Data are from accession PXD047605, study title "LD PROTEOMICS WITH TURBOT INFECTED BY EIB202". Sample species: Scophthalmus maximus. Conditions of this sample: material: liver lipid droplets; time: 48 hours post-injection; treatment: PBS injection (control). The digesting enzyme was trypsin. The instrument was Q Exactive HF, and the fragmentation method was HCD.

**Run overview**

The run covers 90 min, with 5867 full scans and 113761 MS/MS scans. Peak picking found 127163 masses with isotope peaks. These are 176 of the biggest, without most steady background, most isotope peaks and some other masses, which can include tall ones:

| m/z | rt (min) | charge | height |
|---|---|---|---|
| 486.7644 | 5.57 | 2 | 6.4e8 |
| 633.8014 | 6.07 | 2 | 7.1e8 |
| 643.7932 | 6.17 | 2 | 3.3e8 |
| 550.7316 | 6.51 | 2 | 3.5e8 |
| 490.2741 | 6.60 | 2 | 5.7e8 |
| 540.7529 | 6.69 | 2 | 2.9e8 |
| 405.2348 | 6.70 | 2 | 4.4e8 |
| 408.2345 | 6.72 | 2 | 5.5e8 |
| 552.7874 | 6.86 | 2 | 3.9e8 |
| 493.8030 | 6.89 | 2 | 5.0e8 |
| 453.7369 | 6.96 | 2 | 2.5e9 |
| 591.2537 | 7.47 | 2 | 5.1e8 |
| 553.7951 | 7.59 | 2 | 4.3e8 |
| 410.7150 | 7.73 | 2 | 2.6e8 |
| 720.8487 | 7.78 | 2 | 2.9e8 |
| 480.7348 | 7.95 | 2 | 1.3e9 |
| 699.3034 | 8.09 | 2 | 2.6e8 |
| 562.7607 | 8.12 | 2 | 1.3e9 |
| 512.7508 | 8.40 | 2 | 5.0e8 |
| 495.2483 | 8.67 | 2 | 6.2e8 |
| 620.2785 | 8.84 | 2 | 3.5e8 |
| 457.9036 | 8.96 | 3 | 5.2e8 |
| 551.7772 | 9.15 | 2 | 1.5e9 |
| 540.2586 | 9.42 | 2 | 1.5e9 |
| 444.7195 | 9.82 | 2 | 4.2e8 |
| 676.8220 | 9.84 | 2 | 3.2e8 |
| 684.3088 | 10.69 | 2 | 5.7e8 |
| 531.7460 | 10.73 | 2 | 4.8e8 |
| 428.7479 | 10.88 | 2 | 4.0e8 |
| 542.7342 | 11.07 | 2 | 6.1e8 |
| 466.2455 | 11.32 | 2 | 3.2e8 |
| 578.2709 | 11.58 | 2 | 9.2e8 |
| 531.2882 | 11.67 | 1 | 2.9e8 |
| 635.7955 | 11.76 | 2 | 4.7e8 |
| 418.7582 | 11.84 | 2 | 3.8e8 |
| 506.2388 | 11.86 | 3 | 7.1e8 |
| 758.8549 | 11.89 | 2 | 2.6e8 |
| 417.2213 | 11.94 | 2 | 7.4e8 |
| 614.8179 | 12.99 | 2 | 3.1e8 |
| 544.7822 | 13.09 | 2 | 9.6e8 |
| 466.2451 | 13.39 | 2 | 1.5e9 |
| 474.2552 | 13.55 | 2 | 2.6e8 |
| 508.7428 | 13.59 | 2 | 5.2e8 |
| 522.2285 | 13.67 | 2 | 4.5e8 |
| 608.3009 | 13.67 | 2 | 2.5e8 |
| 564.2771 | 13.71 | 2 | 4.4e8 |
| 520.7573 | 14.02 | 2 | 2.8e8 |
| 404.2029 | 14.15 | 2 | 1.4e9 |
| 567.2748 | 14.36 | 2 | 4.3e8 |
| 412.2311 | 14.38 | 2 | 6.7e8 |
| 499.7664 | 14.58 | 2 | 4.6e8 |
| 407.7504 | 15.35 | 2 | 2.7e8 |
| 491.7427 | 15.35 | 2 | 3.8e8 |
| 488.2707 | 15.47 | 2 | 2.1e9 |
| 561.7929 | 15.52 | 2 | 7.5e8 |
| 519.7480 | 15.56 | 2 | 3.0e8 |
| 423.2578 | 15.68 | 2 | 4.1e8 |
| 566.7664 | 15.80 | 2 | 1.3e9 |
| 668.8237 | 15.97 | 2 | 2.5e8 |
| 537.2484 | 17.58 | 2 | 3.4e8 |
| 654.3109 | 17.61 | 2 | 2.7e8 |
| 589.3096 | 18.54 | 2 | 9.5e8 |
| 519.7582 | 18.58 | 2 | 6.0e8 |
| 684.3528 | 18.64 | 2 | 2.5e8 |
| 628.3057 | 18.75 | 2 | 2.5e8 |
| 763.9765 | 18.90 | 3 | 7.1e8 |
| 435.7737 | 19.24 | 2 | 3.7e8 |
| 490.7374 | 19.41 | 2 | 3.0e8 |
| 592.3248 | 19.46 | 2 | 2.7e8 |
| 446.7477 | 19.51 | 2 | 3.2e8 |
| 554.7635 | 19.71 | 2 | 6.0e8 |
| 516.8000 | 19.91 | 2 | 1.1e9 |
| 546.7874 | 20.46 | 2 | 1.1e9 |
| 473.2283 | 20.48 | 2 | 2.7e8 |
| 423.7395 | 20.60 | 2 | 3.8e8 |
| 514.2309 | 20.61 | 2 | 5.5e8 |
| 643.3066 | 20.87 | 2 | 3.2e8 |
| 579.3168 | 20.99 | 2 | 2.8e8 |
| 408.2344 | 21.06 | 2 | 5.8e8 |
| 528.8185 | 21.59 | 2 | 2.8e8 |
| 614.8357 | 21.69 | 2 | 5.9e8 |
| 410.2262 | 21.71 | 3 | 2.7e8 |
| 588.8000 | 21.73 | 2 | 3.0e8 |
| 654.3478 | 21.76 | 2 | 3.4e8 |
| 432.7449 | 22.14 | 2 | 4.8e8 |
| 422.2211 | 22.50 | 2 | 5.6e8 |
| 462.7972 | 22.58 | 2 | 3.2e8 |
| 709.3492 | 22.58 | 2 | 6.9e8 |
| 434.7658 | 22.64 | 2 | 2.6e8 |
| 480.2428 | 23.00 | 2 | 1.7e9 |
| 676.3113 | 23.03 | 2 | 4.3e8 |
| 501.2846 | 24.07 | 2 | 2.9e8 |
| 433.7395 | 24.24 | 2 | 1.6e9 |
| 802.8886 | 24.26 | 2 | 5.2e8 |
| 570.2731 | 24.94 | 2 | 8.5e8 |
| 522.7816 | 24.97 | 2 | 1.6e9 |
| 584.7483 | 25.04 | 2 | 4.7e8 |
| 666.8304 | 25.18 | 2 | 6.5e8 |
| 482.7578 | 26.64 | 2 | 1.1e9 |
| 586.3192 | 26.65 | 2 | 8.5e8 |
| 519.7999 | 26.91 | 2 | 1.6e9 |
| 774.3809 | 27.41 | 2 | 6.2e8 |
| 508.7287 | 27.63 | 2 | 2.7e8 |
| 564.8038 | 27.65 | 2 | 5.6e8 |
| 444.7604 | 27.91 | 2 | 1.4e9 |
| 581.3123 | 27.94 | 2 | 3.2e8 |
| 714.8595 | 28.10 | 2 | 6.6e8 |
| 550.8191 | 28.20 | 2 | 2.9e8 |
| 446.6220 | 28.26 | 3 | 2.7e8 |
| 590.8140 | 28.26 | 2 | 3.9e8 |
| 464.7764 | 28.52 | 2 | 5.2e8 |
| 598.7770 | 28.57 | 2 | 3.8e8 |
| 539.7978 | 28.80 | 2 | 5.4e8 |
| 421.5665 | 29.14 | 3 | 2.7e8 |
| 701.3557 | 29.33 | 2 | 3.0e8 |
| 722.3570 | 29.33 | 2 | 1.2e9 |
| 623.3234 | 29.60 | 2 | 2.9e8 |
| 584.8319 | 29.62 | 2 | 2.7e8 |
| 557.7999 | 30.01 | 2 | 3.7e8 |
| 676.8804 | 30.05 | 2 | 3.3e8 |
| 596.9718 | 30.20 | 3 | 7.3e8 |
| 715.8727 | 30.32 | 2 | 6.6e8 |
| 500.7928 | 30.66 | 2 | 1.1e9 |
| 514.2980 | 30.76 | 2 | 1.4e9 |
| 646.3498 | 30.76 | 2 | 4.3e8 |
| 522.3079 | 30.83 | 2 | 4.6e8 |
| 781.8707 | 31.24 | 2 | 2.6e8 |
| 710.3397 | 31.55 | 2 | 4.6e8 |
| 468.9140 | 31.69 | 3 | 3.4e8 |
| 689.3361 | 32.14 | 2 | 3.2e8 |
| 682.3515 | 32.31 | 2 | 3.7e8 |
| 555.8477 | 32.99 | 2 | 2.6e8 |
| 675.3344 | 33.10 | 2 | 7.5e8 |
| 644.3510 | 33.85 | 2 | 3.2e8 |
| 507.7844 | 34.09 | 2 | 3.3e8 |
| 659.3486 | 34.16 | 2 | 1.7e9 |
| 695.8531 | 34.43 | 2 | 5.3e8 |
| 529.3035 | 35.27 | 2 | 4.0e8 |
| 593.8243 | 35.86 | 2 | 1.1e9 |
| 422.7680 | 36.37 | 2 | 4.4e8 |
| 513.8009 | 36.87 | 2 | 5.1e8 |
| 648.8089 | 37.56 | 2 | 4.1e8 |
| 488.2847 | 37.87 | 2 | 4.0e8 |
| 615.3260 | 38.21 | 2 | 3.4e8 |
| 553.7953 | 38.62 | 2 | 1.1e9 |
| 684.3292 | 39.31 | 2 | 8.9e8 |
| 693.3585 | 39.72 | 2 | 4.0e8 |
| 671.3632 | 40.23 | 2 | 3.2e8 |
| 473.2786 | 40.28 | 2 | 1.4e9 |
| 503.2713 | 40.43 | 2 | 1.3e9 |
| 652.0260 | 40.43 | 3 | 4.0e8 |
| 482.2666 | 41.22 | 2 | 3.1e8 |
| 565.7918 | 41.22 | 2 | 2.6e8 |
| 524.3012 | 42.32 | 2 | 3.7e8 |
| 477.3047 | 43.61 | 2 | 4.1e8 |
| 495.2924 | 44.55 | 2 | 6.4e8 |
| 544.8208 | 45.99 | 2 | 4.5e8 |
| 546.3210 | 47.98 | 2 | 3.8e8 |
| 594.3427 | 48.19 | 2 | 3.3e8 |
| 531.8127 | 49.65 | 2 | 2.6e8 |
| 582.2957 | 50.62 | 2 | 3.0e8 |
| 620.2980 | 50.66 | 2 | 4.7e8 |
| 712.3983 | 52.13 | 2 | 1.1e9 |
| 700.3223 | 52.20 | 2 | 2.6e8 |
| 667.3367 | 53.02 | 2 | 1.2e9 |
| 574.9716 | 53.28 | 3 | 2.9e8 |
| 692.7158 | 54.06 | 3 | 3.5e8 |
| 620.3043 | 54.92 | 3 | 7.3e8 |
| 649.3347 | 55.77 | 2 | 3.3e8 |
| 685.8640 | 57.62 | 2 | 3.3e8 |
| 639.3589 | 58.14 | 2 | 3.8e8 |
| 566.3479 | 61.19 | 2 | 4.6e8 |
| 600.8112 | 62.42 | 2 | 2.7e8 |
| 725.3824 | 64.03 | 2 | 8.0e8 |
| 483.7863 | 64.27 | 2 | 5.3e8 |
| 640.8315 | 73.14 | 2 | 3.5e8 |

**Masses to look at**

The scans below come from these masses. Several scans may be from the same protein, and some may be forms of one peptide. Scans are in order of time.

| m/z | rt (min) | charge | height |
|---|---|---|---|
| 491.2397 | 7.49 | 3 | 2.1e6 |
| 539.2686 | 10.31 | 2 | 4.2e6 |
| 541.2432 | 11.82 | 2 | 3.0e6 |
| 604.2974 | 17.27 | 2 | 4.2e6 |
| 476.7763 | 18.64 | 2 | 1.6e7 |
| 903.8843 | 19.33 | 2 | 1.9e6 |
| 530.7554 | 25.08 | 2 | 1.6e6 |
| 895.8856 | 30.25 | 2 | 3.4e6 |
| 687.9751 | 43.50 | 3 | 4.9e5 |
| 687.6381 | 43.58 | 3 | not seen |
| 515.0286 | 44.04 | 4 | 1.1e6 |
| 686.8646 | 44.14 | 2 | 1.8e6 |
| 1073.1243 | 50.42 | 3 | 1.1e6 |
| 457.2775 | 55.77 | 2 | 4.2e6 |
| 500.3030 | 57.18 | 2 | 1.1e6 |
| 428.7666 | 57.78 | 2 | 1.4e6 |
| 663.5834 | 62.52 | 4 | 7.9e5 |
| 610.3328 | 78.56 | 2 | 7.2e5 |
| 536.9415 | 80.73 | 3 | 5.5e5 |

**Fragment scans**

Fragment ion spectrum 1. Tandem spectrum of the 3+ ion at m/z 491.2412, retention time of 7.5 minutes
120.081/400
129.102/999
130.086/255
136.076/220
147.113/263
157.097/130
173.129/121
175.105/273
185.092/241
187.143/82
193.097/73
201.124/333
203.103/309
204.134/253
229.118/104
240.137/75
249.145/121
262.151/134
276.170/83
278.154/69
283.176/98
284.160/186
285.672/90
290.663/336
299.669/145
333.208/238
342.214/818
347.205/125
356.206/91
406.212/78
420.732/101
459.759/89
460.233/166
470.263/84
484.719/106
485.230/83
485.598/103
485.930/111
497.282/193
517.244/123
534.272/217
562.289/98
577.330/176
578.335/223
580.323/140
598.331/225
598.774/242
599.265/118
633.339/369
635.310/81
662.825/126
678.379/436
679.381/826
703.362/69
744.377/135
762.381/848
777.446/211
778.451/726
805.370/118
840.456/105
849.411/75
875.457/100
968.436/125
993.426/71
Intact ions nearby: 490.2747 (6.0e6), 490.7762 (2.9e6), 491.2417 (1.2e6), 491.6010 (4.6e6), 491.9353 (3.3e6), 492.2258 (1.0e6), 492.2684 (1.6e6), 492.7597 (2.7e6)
Peak assignments:
129.102  y1-H2O
120.081  imm(F)
147.113  y1
130.086  y1-NH3
204.134  y2
598.774  y10^2
136.076  imm(Y)
662.825  y11^2
968.436  y8
805.370  y7
484.719  y8^2
562.289  y5
276.170  b2
485.230  p-H2O^3
Assignment: FKDLYDQDKDGK (99%)
Probably mixed in: RKPDTIEVQQMK, charge 3, m/z 491.60; its peaks: y2 278.154, y3 406.212, b4 497.282, y4 534.272, b5 598.331, y5 633.339, y6 762.381, b7 840.456

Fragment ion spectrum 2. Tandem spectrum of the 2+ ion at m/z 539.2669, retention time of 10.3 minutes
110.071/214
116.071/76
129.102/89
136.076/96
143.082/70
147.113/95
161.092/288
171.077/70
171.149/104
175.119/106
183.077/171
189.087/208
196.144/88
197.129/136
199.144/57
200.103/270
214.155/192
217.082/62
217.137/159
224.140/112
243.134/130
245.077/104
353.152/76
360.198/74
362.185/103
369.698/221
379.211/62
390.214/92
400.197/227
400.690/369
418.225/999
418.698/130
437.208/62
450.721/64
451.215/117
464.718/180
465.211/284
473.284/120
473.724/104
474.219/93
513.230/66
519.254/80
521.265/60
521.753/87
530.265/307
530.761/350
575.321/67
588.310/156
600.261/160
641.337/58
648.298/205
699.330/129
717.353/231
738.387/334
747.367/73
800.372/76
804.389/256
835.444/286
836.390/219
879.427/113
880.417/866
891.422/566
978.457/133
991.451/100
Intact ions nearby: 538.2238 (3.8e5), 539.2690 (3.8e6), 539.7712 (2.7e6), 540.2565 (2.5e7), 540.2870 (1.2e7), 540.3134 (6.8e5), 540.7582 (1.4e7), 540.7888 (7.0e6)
Peak assignments:
400.690  b7-NH3^2
530.761  p-NH3^2
530.265  p-H2O^2
465.211  b8-NH3^2
400.197  b7-H2O^2
836.390  y7
110.071  imm(H)
214.155  a2
464.718  b8-H2O^2
600.261  y5
418.698  y7^2
243.134  y2-H2O
699.330  y6
224.140  b2-H2O
473.724  b8^2
362.185  b3-NH3
800.372  b7-NH3
513.230  y4
379.211  b3
Assignment: QLHVSHDEL (90%)
Probably mixed in: AQYEDIANR, charge 2, m/z 540.26; its peaks: y1 175.119, b2 200.103, y3 360.198, y4 473.284, y5 588.310, y6 717.353, y7 880.417

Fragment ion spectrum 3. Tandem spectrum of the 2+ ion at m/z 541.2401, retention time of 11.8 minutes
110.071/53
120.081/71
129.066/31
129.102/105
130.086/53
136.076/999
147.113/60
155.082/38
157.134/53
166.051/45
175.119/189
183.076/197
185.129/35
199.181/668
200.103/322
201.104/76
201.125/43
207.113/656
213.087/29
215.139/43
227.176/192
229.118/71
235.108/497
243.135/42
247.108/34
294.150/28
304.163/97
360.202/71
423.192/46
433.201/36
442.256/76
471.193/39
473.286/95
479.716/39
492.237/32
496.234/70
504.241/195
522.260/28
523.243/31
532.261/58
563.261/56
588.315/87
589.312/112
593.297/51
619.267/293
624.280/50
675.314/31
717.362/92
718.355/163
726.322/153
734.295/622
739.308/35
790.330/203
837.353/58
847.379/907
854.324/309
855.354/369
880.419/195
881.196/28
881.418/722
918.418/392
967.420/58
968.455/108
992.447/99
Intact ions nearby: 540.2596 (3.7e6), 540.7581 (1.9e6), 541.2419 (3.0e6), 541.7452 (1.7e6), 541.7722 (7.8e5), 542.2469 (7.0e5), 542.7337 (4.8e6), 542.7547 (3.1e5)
Peak assignments:
136.076  imm(Y)
847.379  y7
207.113  a2
734.295  y6
235.108  b2
918.418  y8
619.267  y5
504.241  y4
175.119  y1
304.163  y2
229.118  int LD
157.134  int AL-CO
201.125  int LD-CO
433.201  y3
185.129  int AL
Assignment: YALDDAEER (90%)

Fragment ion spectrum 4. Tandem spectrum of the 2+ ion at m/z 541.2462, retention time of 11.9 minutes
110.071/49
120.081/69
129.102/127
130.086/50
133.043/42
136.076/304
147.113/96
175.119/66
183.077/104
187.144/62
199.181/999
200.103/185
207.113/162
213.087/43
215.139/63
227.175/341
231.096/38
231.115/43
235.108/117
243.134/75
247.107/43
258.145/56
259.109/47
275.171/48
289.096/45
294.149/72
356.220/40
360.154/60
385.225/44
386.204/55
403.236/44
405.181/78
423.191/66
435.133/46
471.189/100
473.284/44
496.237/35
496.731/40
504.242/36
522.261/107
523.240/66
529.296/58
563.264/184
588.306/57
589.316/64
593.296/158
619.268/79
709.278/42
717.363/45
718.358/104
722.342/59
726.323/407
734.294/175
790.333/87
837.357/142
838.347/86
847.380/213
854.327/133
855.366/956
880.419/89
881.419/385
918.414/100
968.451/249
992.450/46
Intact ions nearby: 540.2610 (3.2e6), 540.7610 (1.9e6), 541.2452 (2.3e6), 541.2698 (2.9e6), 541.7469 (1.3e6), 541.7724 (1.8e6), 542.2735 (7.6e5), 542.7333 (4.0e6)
The same precursor as scan 3 and at about the same time. The peaks in common include scan 3's b2, y1, y4, y5, y6, y7 and y8.
Peak assignments:
136.076  imm(Y)
847.380  y7
734.294  y6
207.113  a2
235.108  b2
918.414  y8
619.268  y5
175.119  y1
504.242  y4
Assignment: YALDDAEER (99%)
Probably mixed in: LLEYC[Carbamidomethyl]QQK, charge 2, m/z 541.27; its peaks: y1 147.113, b2 227.175, y2 275.171, b3 356.220, y4 563.264, y5 726.323, y6 855.366, y7 968.451

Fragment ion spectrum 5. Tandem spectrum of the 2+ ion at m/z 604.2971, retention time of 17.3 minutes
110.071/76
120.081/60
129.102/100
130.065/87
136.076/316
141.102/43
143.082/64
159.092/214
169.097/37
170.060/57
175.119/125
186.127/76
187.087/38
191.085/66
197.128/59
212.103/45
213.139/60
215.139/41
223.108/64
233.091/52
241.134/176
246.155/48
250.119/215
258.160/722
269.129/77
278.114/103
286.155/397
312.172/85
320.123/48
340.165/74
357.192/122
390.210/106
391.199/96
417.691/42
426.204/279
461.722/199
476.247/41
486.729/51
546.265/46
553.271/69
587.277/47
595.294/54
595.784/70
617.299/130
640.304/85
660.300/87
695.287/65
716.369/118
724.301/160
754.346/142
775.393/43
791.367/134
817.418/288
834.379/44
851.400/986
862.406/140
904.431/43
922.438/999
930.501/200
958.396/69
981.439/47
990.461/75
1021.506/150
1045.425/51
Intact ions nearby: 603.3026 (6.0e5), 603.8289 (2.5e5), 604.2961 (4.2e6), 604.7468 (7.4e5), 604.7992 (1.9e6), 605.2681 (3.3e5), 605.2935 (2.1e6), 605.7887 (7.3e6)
Peak assignments:
922.438  y9
851.400  y8
258.160  a2
286.155  b2
136.076  imm(Y)
426.204  y8^2
159.092  imm(W)
461.722  y9^2
1021.506  y10
754.346  y7
175.119  y1
357.192  b3
390.210  y4
640.304  y6
595.784  p-NH3^2
553.271  y5
595.294  p-H2O^2
246.155  y2
212.103  int PN
834.379  y8-NH3
141.102  int AP-CO
904.431  y9-H2O
417.691  y8-NH3^2
169.097  int AP
Assignment: WVAPNSYGSAR (99%)
Probably mixed in: NYLTVAQNER, charge 2, m/z 604.31; its peaks: b2 278.114, b3 391.199, y4 546.265, y5 617.299, y6 716.369, y7 817.418, y8 930.501

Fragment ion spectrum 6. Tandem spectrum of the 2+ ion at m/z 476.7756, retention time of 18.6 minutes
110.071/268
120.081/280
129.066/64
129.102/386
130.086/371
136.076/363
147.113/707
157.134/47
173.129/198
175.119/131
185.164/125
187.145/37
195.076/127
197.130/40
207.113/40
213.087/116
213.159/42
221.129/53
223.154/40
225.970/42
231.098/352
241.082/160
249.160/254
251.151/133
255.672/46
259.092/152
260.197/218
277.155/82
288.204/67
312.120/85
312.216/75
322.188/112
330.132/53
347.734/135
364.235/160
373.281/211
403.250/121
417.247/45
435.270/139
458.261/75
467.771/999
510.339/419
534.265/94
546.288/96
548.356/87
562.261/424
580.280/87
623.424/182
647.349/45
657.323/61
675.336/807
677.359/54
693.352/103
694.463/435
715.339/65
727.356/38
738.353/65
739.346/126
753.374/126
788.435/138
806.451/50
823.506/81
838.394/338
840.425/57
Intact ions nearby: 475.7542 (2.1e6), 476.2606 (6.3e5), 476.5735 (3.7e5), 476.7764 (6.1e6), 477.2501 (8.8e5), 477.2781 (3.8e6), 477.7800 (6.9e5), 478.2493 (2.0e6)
Peak assignments:
467.771  p-H2O^2
675.336  b6-H2O
147.113  y1
694.463  y6
562.261  b5-H2O
510.339  y4
129.102  y1-H2O
130.086  y1-NH3
231.098  a2
110.071  imm(H)
260.197  y2
373.281  y3
623.424  y5
241.082  b2-H2O
364.235  int LHL
259.092  b2
435.270  int ALHL
788.435  b7-H2O
347.734  y6^2
251.151  int LH
403.250  y7-H2O^2
322.188  int ALH
693.352  b6
580.280  b5
312.120  b3-H2O
823.506  y7
312.216  y5^2
330.132  b3
806.451  b7
255.672  y4^2
223.154  int LH-CO
Assignment: EEALHLIK (99%)

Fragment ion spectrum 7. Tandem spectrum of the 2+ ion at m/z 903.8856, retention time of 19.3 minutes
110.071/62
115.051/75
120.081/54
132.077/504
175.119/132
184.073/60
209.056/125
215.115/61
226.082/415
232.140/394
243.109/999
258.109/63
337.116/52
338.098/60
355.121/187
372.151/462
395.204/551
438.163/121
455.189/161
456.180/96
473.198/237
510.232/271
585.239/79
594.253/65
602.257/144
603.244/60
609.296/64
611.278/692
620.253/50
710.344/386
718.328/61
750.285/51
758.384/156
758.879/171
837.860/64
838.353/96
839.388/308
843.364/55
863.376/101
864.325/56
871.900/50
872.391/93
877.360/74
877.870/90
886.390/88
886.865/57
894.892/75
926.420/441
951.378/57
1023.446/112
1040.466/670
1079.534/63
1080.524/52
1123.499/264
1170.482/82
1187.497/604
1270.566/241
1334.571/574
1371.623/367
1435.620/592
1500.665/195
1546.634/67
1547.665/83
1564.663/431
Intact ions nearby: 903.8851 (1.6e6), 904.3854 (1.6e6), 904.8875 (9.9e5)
Peak assignments:
243.109  b2
611.278  y5
1040.466  y9
1187.497  y10
1435.620  y12
1334.571  y11
395.204  y3
372.151  b3
926.420  y8
1564.663  y13
226.082  b2-NH3
232.140  y2
710.344  y6
1371.623  y12-CH4SO
839.388  y7
510.232  y4
1123.499  y10-CH4SO
1270.566  y11-CH4SO
473.198  b4
1500.665  y13-CH4SO
355.121  b3-NH3
455.189  b4-H2O
602.257  b5-H2O
175.119  y1
1023.446  y9-NH3
838.353  y14-NH3^2
1170.482  y10-NH3
1546.634  y13-H2O
594.253  y10^2
837.860  y14-H2O^2
258.109  int QE
215.115  a2
603.244  b5-NH3
864.325  b7-NH3
120.081  imm(F)
750.285  b6-NH3
Assignment: NQETFM[Oxidation]NSEVTDYGR (99%)

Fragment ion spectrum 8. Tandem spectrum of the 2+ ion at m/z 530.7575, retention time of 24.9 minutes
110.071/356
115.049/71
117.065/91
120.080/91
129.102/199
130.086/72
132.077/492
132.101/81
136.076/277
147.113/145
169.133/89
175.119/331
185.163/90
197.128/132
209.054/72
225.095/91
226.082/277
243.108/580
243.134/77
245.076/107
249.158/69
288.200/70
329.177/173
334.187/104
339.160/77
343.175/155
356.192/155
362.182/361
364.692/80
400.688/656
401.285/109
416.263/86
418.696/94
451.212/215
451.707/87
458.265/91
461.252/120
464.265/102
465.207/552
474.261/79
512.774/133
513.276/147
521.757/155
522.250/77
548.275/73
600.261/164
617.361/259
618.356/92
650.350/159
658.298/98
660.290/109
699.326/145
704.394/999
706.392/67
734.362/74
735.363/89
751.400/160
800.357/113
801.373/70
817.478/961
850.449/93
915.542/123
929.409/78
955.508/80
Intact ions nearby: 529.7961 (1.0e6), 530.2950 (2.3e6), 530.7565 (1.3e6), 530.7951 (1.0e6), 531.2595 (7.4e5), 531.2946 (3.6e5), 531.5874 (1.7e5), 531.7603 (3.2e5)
Compared with scan 2, the neutral mass is about 17.02 Da lighter. The peaks in common include scan 2's y5, y6 and y7^2. Shifted by that mass, divided by the ion's charge: scan 2's b3 to 362.182, b8^2 to 465.207.
Peak assignments:
400.688  b7^2
465.207  b8^2
362.182  b3
110.071  imm(H)
600.261  y5
343.175  b6^2
521.757  p-H2O^2
699.326  y6
197.128  a2
461.252  b4
800.357  b7
334.187  a3
418.696  y7^2
132.101  y1
929.409  b8
522.250  p-NH3^2
243.134  y2-H2O
548.275  b5
Assignment: [Gln->pyro-Glu]-QLHVSHDEL (99%)
Probably mixed in: NQLSSEILR, charge 2, m/z 530.30; its peaks: y1 175.119, b2 243.108, y2 288.200, b3 356.192, y3 401.285, y5 617.361, y6 704.394, y7 817.478

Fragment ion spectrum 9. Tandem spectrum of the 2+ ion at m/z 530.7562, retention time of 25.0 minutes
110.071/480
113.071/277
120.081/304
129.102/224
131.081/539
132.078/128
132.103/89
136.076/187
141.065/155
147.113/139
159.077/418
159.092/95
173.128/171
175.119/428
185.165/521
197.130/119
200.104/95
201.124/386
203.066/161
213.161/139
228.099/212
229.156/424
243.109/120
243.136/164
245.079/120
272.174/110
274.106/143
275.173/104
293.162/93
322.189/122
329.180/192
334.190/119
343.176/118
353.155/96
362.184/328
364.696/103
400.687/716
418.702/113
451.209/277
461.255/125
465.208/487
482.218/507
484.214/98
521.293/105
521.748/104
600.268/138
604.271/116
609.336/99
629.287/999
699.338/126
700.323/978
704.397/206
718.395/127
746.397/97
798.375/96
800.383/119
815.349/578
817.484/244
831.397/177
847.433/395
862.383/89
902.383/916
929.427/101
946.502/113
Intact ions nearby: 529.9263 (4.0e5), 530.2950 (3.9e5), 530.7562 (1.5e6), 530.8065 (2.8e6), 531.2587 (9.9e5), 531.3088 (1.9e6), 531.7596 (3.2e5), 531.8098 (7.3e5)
The same precursor as scan 8 and at about the same time. The peaks in common include that scan's b6^2, b7^2, b8, b8^2, y1, y5, y6 and y7^2.
Peak assignments:
400.687  b7^2
465.208  b8^2
110.071  imm(H)
362.184  b3
243.136  y2-H2O
600.268  y5
699.338  y6
461.255  b4
800.383  b7
334.190  a3
197.130  a2
343.176  b6^2
418.702  y7^2
521.748  p-H2O^2
929.427  b8
132.103  y1
Assignment: [Gln->pyro-Glu]-QLHVSHDEL (99%)

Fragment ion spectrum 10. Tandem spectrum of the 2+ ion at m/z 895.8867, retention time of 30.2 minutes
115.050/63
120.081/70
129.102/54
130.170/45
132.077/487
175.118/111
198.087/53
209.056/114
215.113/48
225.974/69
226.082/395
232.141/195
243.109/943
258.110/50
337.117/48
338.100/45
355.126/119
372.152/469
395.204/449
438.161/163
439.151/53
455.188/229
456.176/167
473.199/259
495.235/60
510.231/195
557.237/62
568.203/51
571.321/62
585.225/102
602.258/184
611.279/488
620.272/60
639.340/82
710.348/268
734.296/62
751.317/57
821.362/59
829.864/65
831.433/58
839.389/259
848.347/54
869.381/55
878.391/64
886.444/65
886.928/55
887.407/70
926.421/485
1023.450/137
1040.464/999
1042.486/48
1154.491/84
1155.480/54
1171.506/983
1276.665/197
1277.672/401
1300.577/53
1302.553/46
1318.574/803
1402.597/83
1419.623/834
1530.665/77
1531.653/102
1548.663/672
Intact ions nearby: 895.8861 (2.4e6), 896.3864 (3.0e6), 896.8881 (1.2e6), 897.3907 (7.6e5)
Compared with scan 7, this peptide measures about 16.00 Da lighter. Recurring here: that scan's y2, y3, y4, y5, y6, y7, y8 and y9. Shifted by that mass: that scan's y10 to 1171.506, y11 to 1318.574, y12 to 1419.623, y13 to 1548.663.
Peak assignments:
1040.464  y9
1171.506  y10
243.109  b2
1419.623  y12
1318.574  y11
1548.663  y13
611.279  y5
926.421  y8
372.152  b3
395.204  y3
226.082  b2-NH3
710.348  y6
473.199  b4
839.389  y7
455.188  b4-H2O
232.141  y2
510.231  y4
602.258  b5-H2O
456.176  b4-NH3
355.126  b3-NH3
175.118  y1
1402.597  y12-NH3
1530.665  y13-H2O
120.081  imm(F)
829.864  y14-H2O^2
620.272  b5
258.110  int QE
215.113  a2
Assignment: NQETFMNSEVTDYGR (99%)

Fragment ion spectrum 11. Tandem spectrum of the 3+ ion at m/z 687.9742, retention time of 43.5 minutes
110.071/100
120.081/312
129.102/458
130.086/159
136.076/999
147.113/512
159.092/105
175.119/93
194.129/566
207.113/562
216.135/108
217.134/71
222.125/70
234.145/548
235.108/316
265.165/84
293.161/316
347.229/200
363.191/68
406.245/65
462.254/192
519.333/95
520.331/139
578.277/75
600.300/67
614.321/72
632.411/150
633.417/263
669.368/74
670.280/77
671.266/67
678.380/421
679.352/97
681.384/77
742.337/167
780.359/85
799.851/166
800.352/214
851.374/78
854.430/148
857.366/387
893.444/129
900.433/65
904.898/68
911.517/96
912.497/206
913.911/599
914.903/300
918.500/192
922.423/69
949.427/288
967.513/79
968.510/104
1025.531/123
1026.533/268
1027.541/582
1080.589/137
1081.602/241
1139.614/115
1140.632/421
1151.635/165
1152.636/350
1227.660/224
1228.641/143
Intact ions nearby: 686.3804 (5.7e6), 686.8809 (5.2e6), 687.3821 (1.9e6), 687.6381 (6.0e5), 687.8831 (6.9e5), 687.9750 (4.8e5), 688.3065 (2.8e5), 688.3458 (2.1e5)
Peak assignments:
136.076  imm(Y)
913.911  y15^2
207.113  a2
147.113  y1
129.102  y1-H2O
857.366  y14^2
235.108  b2
120.081  imm(F)
949.427  y16^2
800.352  y13^2 13C
742.337  y12^2
799.851  y13^2
130.086  y1-NH3
851.374  y7
904.898  y15-H2O^2
363.191  y3
Assignment: YALDDAEERFPEFDTDK isolated at M+1 (99%)

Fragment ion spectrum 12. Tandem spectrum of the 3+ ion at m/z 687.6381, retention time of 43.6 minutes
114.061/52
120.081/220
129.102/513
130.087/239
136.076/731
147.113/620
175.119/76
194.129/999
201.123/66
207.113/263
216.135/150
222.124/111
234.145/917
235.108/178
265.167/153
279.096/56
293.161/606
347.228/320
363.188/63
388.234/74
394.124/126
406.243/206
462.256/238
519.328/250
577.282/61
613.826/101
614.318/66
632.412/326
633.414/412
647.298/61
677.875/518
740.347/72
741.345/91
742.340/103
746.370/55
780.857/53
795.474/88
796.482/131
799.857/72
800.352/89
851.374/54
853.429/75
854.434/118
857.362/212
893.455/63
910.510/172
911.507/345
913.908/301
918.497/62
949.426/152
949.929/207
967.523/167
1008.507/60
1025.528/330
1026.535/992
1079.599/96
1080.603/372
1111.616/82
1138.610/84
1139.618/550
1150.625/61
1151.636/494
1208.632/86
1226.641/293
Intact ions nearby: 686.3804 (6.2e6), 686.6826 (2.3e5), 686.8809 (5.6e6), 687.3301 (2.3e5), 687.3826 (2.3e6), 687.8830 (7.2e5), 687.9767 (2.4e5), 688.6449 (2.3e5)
Peak assignments:
136.076  imm(Y)
147.113  y1
129.102  y1-H2O
913.908  y15^2
207.113  a2
130.087  y1-NH3
120.081  imm(F)
857.362  y14^2
949.929  y16^2 13C
235.108  b2
949.426  y16^2
742.340  y12^2
800.352  y13^2 13C
799.857  y13^2
363.188  y3
851.374  y7
Assignment: YALDDAEERFPEFDTDK (98%)

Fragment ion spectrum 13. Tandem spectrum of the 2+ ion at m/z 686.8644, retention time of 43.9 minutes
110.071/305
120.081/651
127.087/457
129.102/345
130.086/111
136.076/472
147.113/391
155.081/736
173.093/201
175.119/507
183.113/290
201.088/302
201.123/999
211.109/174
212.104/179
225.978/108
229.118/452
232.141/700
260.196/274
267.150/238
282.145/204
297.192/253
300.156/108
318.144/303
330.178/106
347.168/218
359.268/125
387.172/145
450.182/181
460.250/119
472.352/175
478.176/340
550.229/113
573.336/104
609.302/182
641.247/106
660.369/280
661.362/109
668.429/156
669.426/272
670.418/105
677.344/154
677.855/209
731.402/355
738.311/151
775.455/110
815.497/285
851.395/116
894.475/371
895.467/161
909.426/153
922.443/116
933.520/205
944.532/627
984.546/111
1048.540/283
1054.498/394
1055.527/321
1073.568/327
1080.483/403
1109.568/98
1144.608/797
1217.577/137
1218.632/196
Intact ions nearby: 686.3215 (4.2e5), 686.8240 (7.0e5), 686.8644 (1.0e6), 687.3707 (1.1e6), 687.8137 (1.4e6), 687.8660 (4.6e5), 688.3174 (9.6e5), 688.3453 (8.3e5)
Peak assignments:
1144.608  y10-NH3
155.081  b2
175.119  y1
127.087  a2
1048.540  y9
677.855  p-H2O^2
933.520  y8
1218.632  y11
212.104  b3
984.546  y9-CH4SO
775.455  y6
Assignment: GPGLDGTLLIM[Oxidation]NR (80%); something else (20%)

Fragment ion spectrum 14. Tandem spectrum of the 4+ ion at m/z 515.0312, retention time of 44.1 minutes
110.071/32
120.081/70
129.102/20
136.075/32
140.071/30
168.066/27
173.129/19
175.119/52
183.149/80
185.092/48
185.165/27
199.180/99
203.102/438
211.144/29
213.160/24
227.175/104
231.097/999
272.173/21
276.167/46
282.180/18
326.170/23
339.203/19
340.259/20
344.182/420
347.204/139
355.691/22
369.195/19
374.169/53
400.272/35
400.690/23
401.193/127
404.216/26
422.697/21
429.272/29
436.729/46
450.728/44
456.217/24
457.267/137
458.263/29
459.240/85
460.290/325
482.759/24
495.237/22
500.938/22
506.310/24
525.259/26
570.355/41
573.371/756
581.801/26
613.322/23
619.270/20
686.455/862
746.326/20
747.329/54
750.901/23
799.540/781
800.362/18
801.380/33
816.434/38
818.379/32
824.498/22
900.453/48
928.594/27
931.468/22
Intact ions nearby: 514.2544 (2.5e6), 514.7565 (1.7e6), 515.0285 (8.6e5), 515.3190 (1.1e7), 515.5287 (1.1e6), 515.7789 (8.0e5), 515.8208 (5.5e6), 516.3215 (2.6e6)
Peak assignments: no assignments
Assignment: unidentified

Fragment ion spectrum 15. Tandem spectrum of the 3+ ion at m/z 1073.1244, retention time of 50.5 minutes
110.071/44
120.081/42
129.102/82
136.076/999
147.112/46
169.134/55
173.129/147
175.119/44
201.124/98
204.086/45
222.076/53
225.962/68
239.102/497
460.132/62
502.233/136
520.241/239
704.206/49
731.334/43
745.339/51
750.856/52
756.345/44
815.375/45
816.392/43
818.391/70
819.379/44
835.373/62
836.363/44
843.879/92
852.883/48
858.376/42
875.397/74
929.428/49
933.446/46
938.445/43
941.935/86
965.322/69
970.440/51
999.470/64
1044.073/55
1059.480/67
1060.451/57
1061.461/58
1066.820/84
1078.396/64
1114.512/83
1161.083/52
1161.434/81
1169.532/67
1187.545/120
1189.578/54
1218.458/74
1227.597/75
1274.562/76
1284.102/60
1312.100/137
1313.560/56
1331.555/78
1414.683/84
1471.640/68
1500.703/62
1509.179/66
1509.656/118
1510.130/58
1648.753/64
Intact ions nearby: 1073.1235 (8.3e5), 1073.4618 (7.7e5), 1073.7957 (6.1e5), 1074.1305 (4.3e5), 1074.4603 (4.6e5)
Peak assignments:
136.076  imm(Y)
239.102  y2
520.241  b5
502.233  b5-H2O
1187.545  b13
1274.562  b14
875.397  b10
1471.640  b17-H2O
1059.480  b12
1169.532  b13-H2O
460.132  int DNDD
1313.560  b15-H2O
731.334  b8
120.081  imm(F)
Assignment: FPSSTPGGSGPSQSGGTGTGPVFNEDNDDDLYG isolated at M+1 (55%); something else (45%)

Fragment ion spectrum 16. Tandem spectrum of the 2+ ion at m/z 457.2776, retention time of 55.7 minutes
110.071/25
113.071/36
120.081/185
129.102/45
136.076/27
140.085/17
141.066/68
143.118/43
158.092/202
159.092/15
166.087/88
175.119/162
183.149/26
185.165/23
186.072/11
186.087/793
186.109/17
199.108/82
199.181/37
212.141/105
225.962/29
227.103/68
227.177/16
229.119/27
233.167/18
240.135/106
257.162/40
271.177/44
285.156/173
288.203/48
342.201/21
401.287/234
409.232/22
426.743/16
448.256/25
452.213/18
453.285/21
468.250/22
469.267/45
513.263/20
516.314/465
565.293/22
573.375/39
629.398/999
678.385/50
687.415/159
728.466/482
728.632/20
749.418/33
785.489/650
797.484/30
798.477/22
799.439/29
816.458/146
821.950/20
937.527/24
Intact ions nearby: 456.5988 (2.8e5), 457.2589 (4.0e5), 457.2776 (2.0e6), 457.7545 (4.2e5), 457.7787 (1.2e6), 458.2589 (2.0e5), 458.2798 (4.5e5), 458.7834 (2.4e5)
Peak assignments:
629.398  y5
186.087  b2
785.489  y7
728.466  y6
516.314  y4
401.287  y3
158.092  a2
285.156  b3
175.119  y1
288.203  y2
271.177  y2-NH3
257.162  a3
199.181  int LL-CO
229.119  int LD
342.201  int LDL
513.263  b5
227.177  int LL
Assignment: [Carbamidomethyl]-AGVLDLLR (85%); something else (15%)

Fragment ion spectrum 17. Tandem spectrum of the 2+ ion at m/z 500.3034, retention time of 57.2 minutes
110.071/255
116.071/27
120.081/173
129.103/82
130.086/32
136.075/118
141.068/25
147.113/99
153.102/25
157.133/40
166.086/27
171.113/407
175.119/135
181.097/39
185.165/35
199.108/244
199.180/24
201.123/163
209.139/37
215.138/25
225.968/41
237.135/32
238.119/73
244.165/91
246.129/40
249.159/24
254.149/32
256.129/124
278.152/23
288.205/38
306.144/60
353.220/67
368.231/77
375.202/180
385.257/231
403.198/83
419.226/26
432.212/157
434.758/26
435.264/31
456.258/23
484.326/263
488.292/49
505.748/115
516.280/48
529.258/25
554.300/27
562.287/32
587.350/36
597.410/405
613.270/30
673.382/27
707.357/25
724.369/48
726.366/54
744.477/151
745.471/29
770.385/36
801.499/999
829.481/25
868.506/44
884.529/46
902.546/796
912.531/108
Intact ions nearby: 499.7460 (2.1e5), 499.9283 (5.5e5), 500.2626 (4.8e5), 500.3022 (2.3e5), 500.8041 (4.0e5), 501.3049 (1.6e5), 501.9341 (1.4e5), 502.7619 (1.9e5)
Peak assignments: no assignments
Assignment: unassigned

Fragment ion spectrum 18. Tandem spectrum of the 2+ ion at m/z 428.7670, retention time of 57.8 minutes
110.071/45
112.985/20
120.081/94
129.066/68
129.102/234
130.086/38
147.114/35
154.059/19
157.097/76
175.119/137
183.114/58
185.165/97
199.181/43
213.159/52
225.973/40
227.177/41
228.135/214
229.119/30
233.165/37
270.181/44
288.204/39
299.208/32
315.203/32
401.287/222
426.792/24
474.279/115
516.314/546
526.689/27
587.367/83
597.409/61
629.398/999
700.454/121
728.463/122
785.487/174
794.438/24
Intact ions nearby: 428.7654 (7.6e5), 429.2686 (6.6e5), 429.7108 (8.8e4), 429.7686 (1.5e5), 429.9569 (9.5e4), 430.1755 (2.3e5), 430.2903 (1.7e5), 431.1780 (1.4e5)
Against scan 16, this peptide measures about 57.02 Da lighter. The peaks in common include scan 16's y1, y2, y3, y4, y5, y6 and y7. Shifted by that mass: scan 16's b2 to 129.066, b3 to 228.135.
Peak assignments:
629.398  y5
516.314  y4
129.102  int GV-CO
401.287  y3
228.135  b3
785.487  y7
175.119  y1
728.463  y6
185.165  int VL-CO
157.097  int GV
129.066  b2
213.159  int VL
270.181  int GVL
199.181  int LL-CO
227.177  int LL
288.204  y2
315.203  y5^2
229.119  int LD
Assignment: AGVLDLLR (99%)

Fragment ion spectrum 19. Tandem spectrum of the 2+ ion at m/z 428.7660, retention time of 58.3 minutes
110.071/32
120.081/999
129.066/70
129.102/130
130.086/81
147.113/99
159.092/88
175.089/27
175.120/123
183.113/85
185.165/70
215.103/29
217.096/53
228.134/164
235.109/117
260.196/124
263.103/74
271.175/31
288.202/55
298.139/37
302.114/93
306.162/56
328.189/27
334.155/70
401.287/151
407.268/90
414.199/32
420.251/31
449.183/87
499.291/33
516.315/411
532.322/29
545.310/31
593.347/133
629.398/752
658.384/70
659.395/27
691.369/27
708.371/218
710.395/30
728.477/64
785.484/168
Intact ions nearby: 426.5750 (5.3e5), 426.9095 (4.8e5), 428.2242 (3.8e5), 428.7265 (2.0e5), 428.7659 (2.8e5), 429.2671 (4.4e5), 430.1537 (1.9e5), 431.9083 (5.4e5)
Same precursor as scan 18 and at about the same time. Shared peaks include scan 18's b3, y1, y2, y3, y4, y5, y6 and y7.
Peak assignments:
629.398  y5
516.315  y4
785.484  y7
228.134  b3
401.287  y3
175.120  y1
129.066  b2
728.477  y6
288.202  y2
499.291  y4-NH3
271.175  y2-NH3
420.251  p-NH3^2
328.189  int VLD
Assignment: AGVLDLLR (99%)

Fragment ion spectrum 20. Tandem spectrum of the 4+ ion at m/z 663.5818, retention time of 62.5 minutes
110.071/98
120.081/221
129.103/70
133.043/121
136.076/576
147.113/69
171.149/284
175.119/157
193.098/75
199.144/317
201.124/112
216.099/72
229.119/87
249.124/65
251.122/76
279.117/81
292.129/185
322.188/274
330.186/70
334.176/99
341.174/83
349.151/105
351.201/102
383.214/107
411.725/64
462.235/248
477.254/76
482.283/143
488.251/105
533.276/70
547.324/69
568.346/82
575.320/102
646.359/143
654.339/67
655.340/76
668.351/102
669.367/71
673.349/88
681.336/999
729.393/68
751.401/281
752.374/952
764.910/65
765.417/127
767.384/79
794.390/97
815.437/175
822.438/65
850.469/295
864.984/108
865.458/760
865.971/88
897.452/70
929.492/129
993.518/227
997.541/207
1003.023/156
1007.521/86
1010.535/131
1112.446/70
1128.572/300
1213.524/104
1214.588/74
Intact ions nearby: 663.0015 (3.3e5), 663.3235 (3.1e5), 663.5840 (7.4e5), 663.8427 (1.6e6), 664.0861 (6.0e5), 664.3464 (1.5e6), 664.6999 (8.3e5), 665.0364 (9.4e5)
Peak assignments:
120.081  imm(F)
815.437  y15^2
175.119  y1
1003.023  y18^2
482.283  y4
929.492  y17^2
765.417  y6
133.043  imm(C(cam))
864.984  y16^2
383.214  y6^2
110.071  imm(H)
1007.521  y9
729.393  y13^2
764.910  y14^2
822.438  y7
411.725  y7^2
Assignment: TGLC[Carbamidomethyl]SQFEVTALHSLGQGPWGLHR (99%)
Probably mixed in: LGYQLAPFDFR, charge 2, m/z 663.84; its peaks: y2 322.188, b3 334.176, b4 462.235, b5 575.320, b6 646.359, y5 681.336, y6 752.374, y7 865.458, y8 993.518

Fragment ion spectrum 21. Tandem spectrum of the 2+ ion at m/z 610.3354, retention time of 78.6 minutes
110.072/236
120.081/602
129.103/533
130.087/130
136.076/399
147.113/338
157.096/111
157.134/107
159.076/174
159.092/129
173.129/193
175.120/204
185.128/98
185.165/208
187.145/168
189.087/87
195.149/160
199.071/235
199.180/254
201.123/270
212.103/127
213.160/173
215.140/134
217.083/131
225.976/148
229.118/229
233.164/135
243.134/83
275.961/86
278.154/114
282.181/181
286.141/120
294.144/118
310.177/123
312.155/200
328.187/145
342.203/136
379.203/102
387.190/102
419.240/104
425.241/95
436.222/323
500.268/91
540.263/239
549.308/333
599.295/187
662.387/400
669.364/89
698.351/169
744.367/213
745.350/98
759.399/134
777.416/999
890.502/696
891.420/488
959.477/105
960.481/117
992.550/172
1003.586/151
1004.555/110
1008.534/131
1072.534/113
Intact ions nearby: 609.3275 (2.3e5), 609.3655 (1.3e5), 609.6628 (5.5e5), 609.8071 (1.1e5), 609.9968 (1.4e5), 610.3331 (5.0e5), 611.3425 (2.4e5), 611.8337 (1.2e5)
Peak assignments:
777.416  y7
890.502  y8
129.103  y1-H2O
662.387  y6
147.113  y1
549.308  y5
436.222  y4
540.263  b5-H2O
199.071  b2-H2O
312.155  b3-H2O
1003.586  y9
342.203  int LLD
759.399  y7-H2O
217.083  b2
130.087  y1-NH3
278.154  y2
379.203  y3
425.241  b4-H2O
189.087  a2
Assignment: ESLLDLLGTMK (99%)

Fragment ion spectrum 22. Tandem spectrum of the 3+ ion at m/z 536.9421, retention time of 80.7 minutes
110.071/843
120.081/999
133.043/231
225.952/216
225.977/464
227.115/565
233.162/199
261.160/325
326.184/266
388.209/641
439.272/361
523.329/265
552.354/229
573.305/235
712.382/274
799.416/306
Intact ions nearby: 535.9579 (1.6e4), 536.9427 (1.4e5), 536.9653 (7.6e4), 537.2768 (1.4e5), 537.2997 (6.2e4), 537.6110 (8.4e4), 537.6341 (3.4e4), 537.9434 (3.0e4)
Peak assignments:
120.081  imm(F)
110.071  imm(H)
227.115  y2
439.272  y4
261.160  b2
799.416  y7
712.382  y6
326.184  y3
133.043  imm(C(cam))
552.354  y5
233.162  a2
Assignment: LFFDSSLSC[Carbamidomethyl]ILVHA (99%)

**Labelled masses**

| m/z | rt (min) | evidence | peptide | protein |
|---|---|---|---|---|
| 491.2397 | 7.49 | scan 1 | FKDLYDQDKDGK | RCN2 |
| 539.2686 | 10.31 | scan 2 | QLHVSHDEL | RCN2 |
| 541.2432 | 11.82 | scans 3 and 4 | YALDDAEER | RCN2 |
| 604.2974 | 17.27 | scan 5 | WVAPNSYGSAR | RCN2 |
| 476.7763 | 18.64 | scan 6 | EEALHLIK | RCN2 |
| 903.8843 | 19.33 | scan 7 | NQETFM[Oxidation]NSEVTDYGR | RCN2 |
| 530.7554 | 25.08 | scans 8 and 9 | [Gln->pyro-Glu]-QLHVSHDEL | RCN2 |
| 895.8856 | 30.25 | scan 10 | NQETFMNSEVTDYGR | RCN2 |
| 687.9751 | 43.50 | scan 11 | YALDDAEERFPEFDTDK isolated at M+1 | RCN2 |
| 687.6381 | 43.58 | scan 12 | YALDDAEERFPEFDTDK | RCN2 |
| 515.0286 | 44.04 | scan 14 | unknown | - |
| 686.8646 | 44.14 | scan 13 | GPGLDGTLLIM[Oxidation]NR (uncertain) | Large ribosomal subunit protein mL39 (A0A2U9AVW6), if the peptide is right |
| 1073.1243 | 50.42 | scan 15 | FPSSTPGGSGPSQSGGTGTGPVFNEDNDDDLYG isolated at M+1 (uncertain) | Transitional endoplasmic reticulum ATPase (A0A2U9BS01), if the peptide is right |
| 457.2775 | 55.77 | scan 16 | [Carbamidomethyl]-AGVLDLLR | Histamine N-methyltransferase (A0A8D2ZLF9) |
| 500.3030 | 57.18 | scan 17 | unknown | - |
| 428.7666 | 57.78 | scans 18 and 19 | AGVLDLLR | Histamine N-methyltransferase (A0A8D2ZLF9) |
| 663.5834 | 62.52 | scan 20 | TGLC[Carbamidomethyl]SQFEVTALHSLGQGPWGLHR | Large ribosomal subunit protein mL39 (A0A2U9AVW6) |
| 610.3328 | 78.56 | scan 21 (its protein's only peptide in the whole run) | ESLLDLLGTMK | Small ribosomal subunit protein mS31 (A0A6A4T0T7) (rests on one peptide) |
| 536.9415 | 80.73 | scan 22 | LFFDSSLSC[Carbamidomethyl]ILVHA | Histamine N-methyltransferase (A0A8D2ZLF9) |

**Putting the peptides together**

- Scans 1, 2, 3, 4, 5, 6, 7, 8, 9, 10, 11 and 12: 7 peptides of Reticulocalbin-3 (RCN2, A0A8D3B2Z9). These scans cover residues 95-111, 232-243, 252-270 and 288-311 of its 311 residues.
- Scans 16, 18, 19 and 22: 2 peptides of Histamine N-methyltransferase (LOC118282524, A0A8D2ZLF9). These scans cover residues 541-548 and 559-572 of its 572 residues.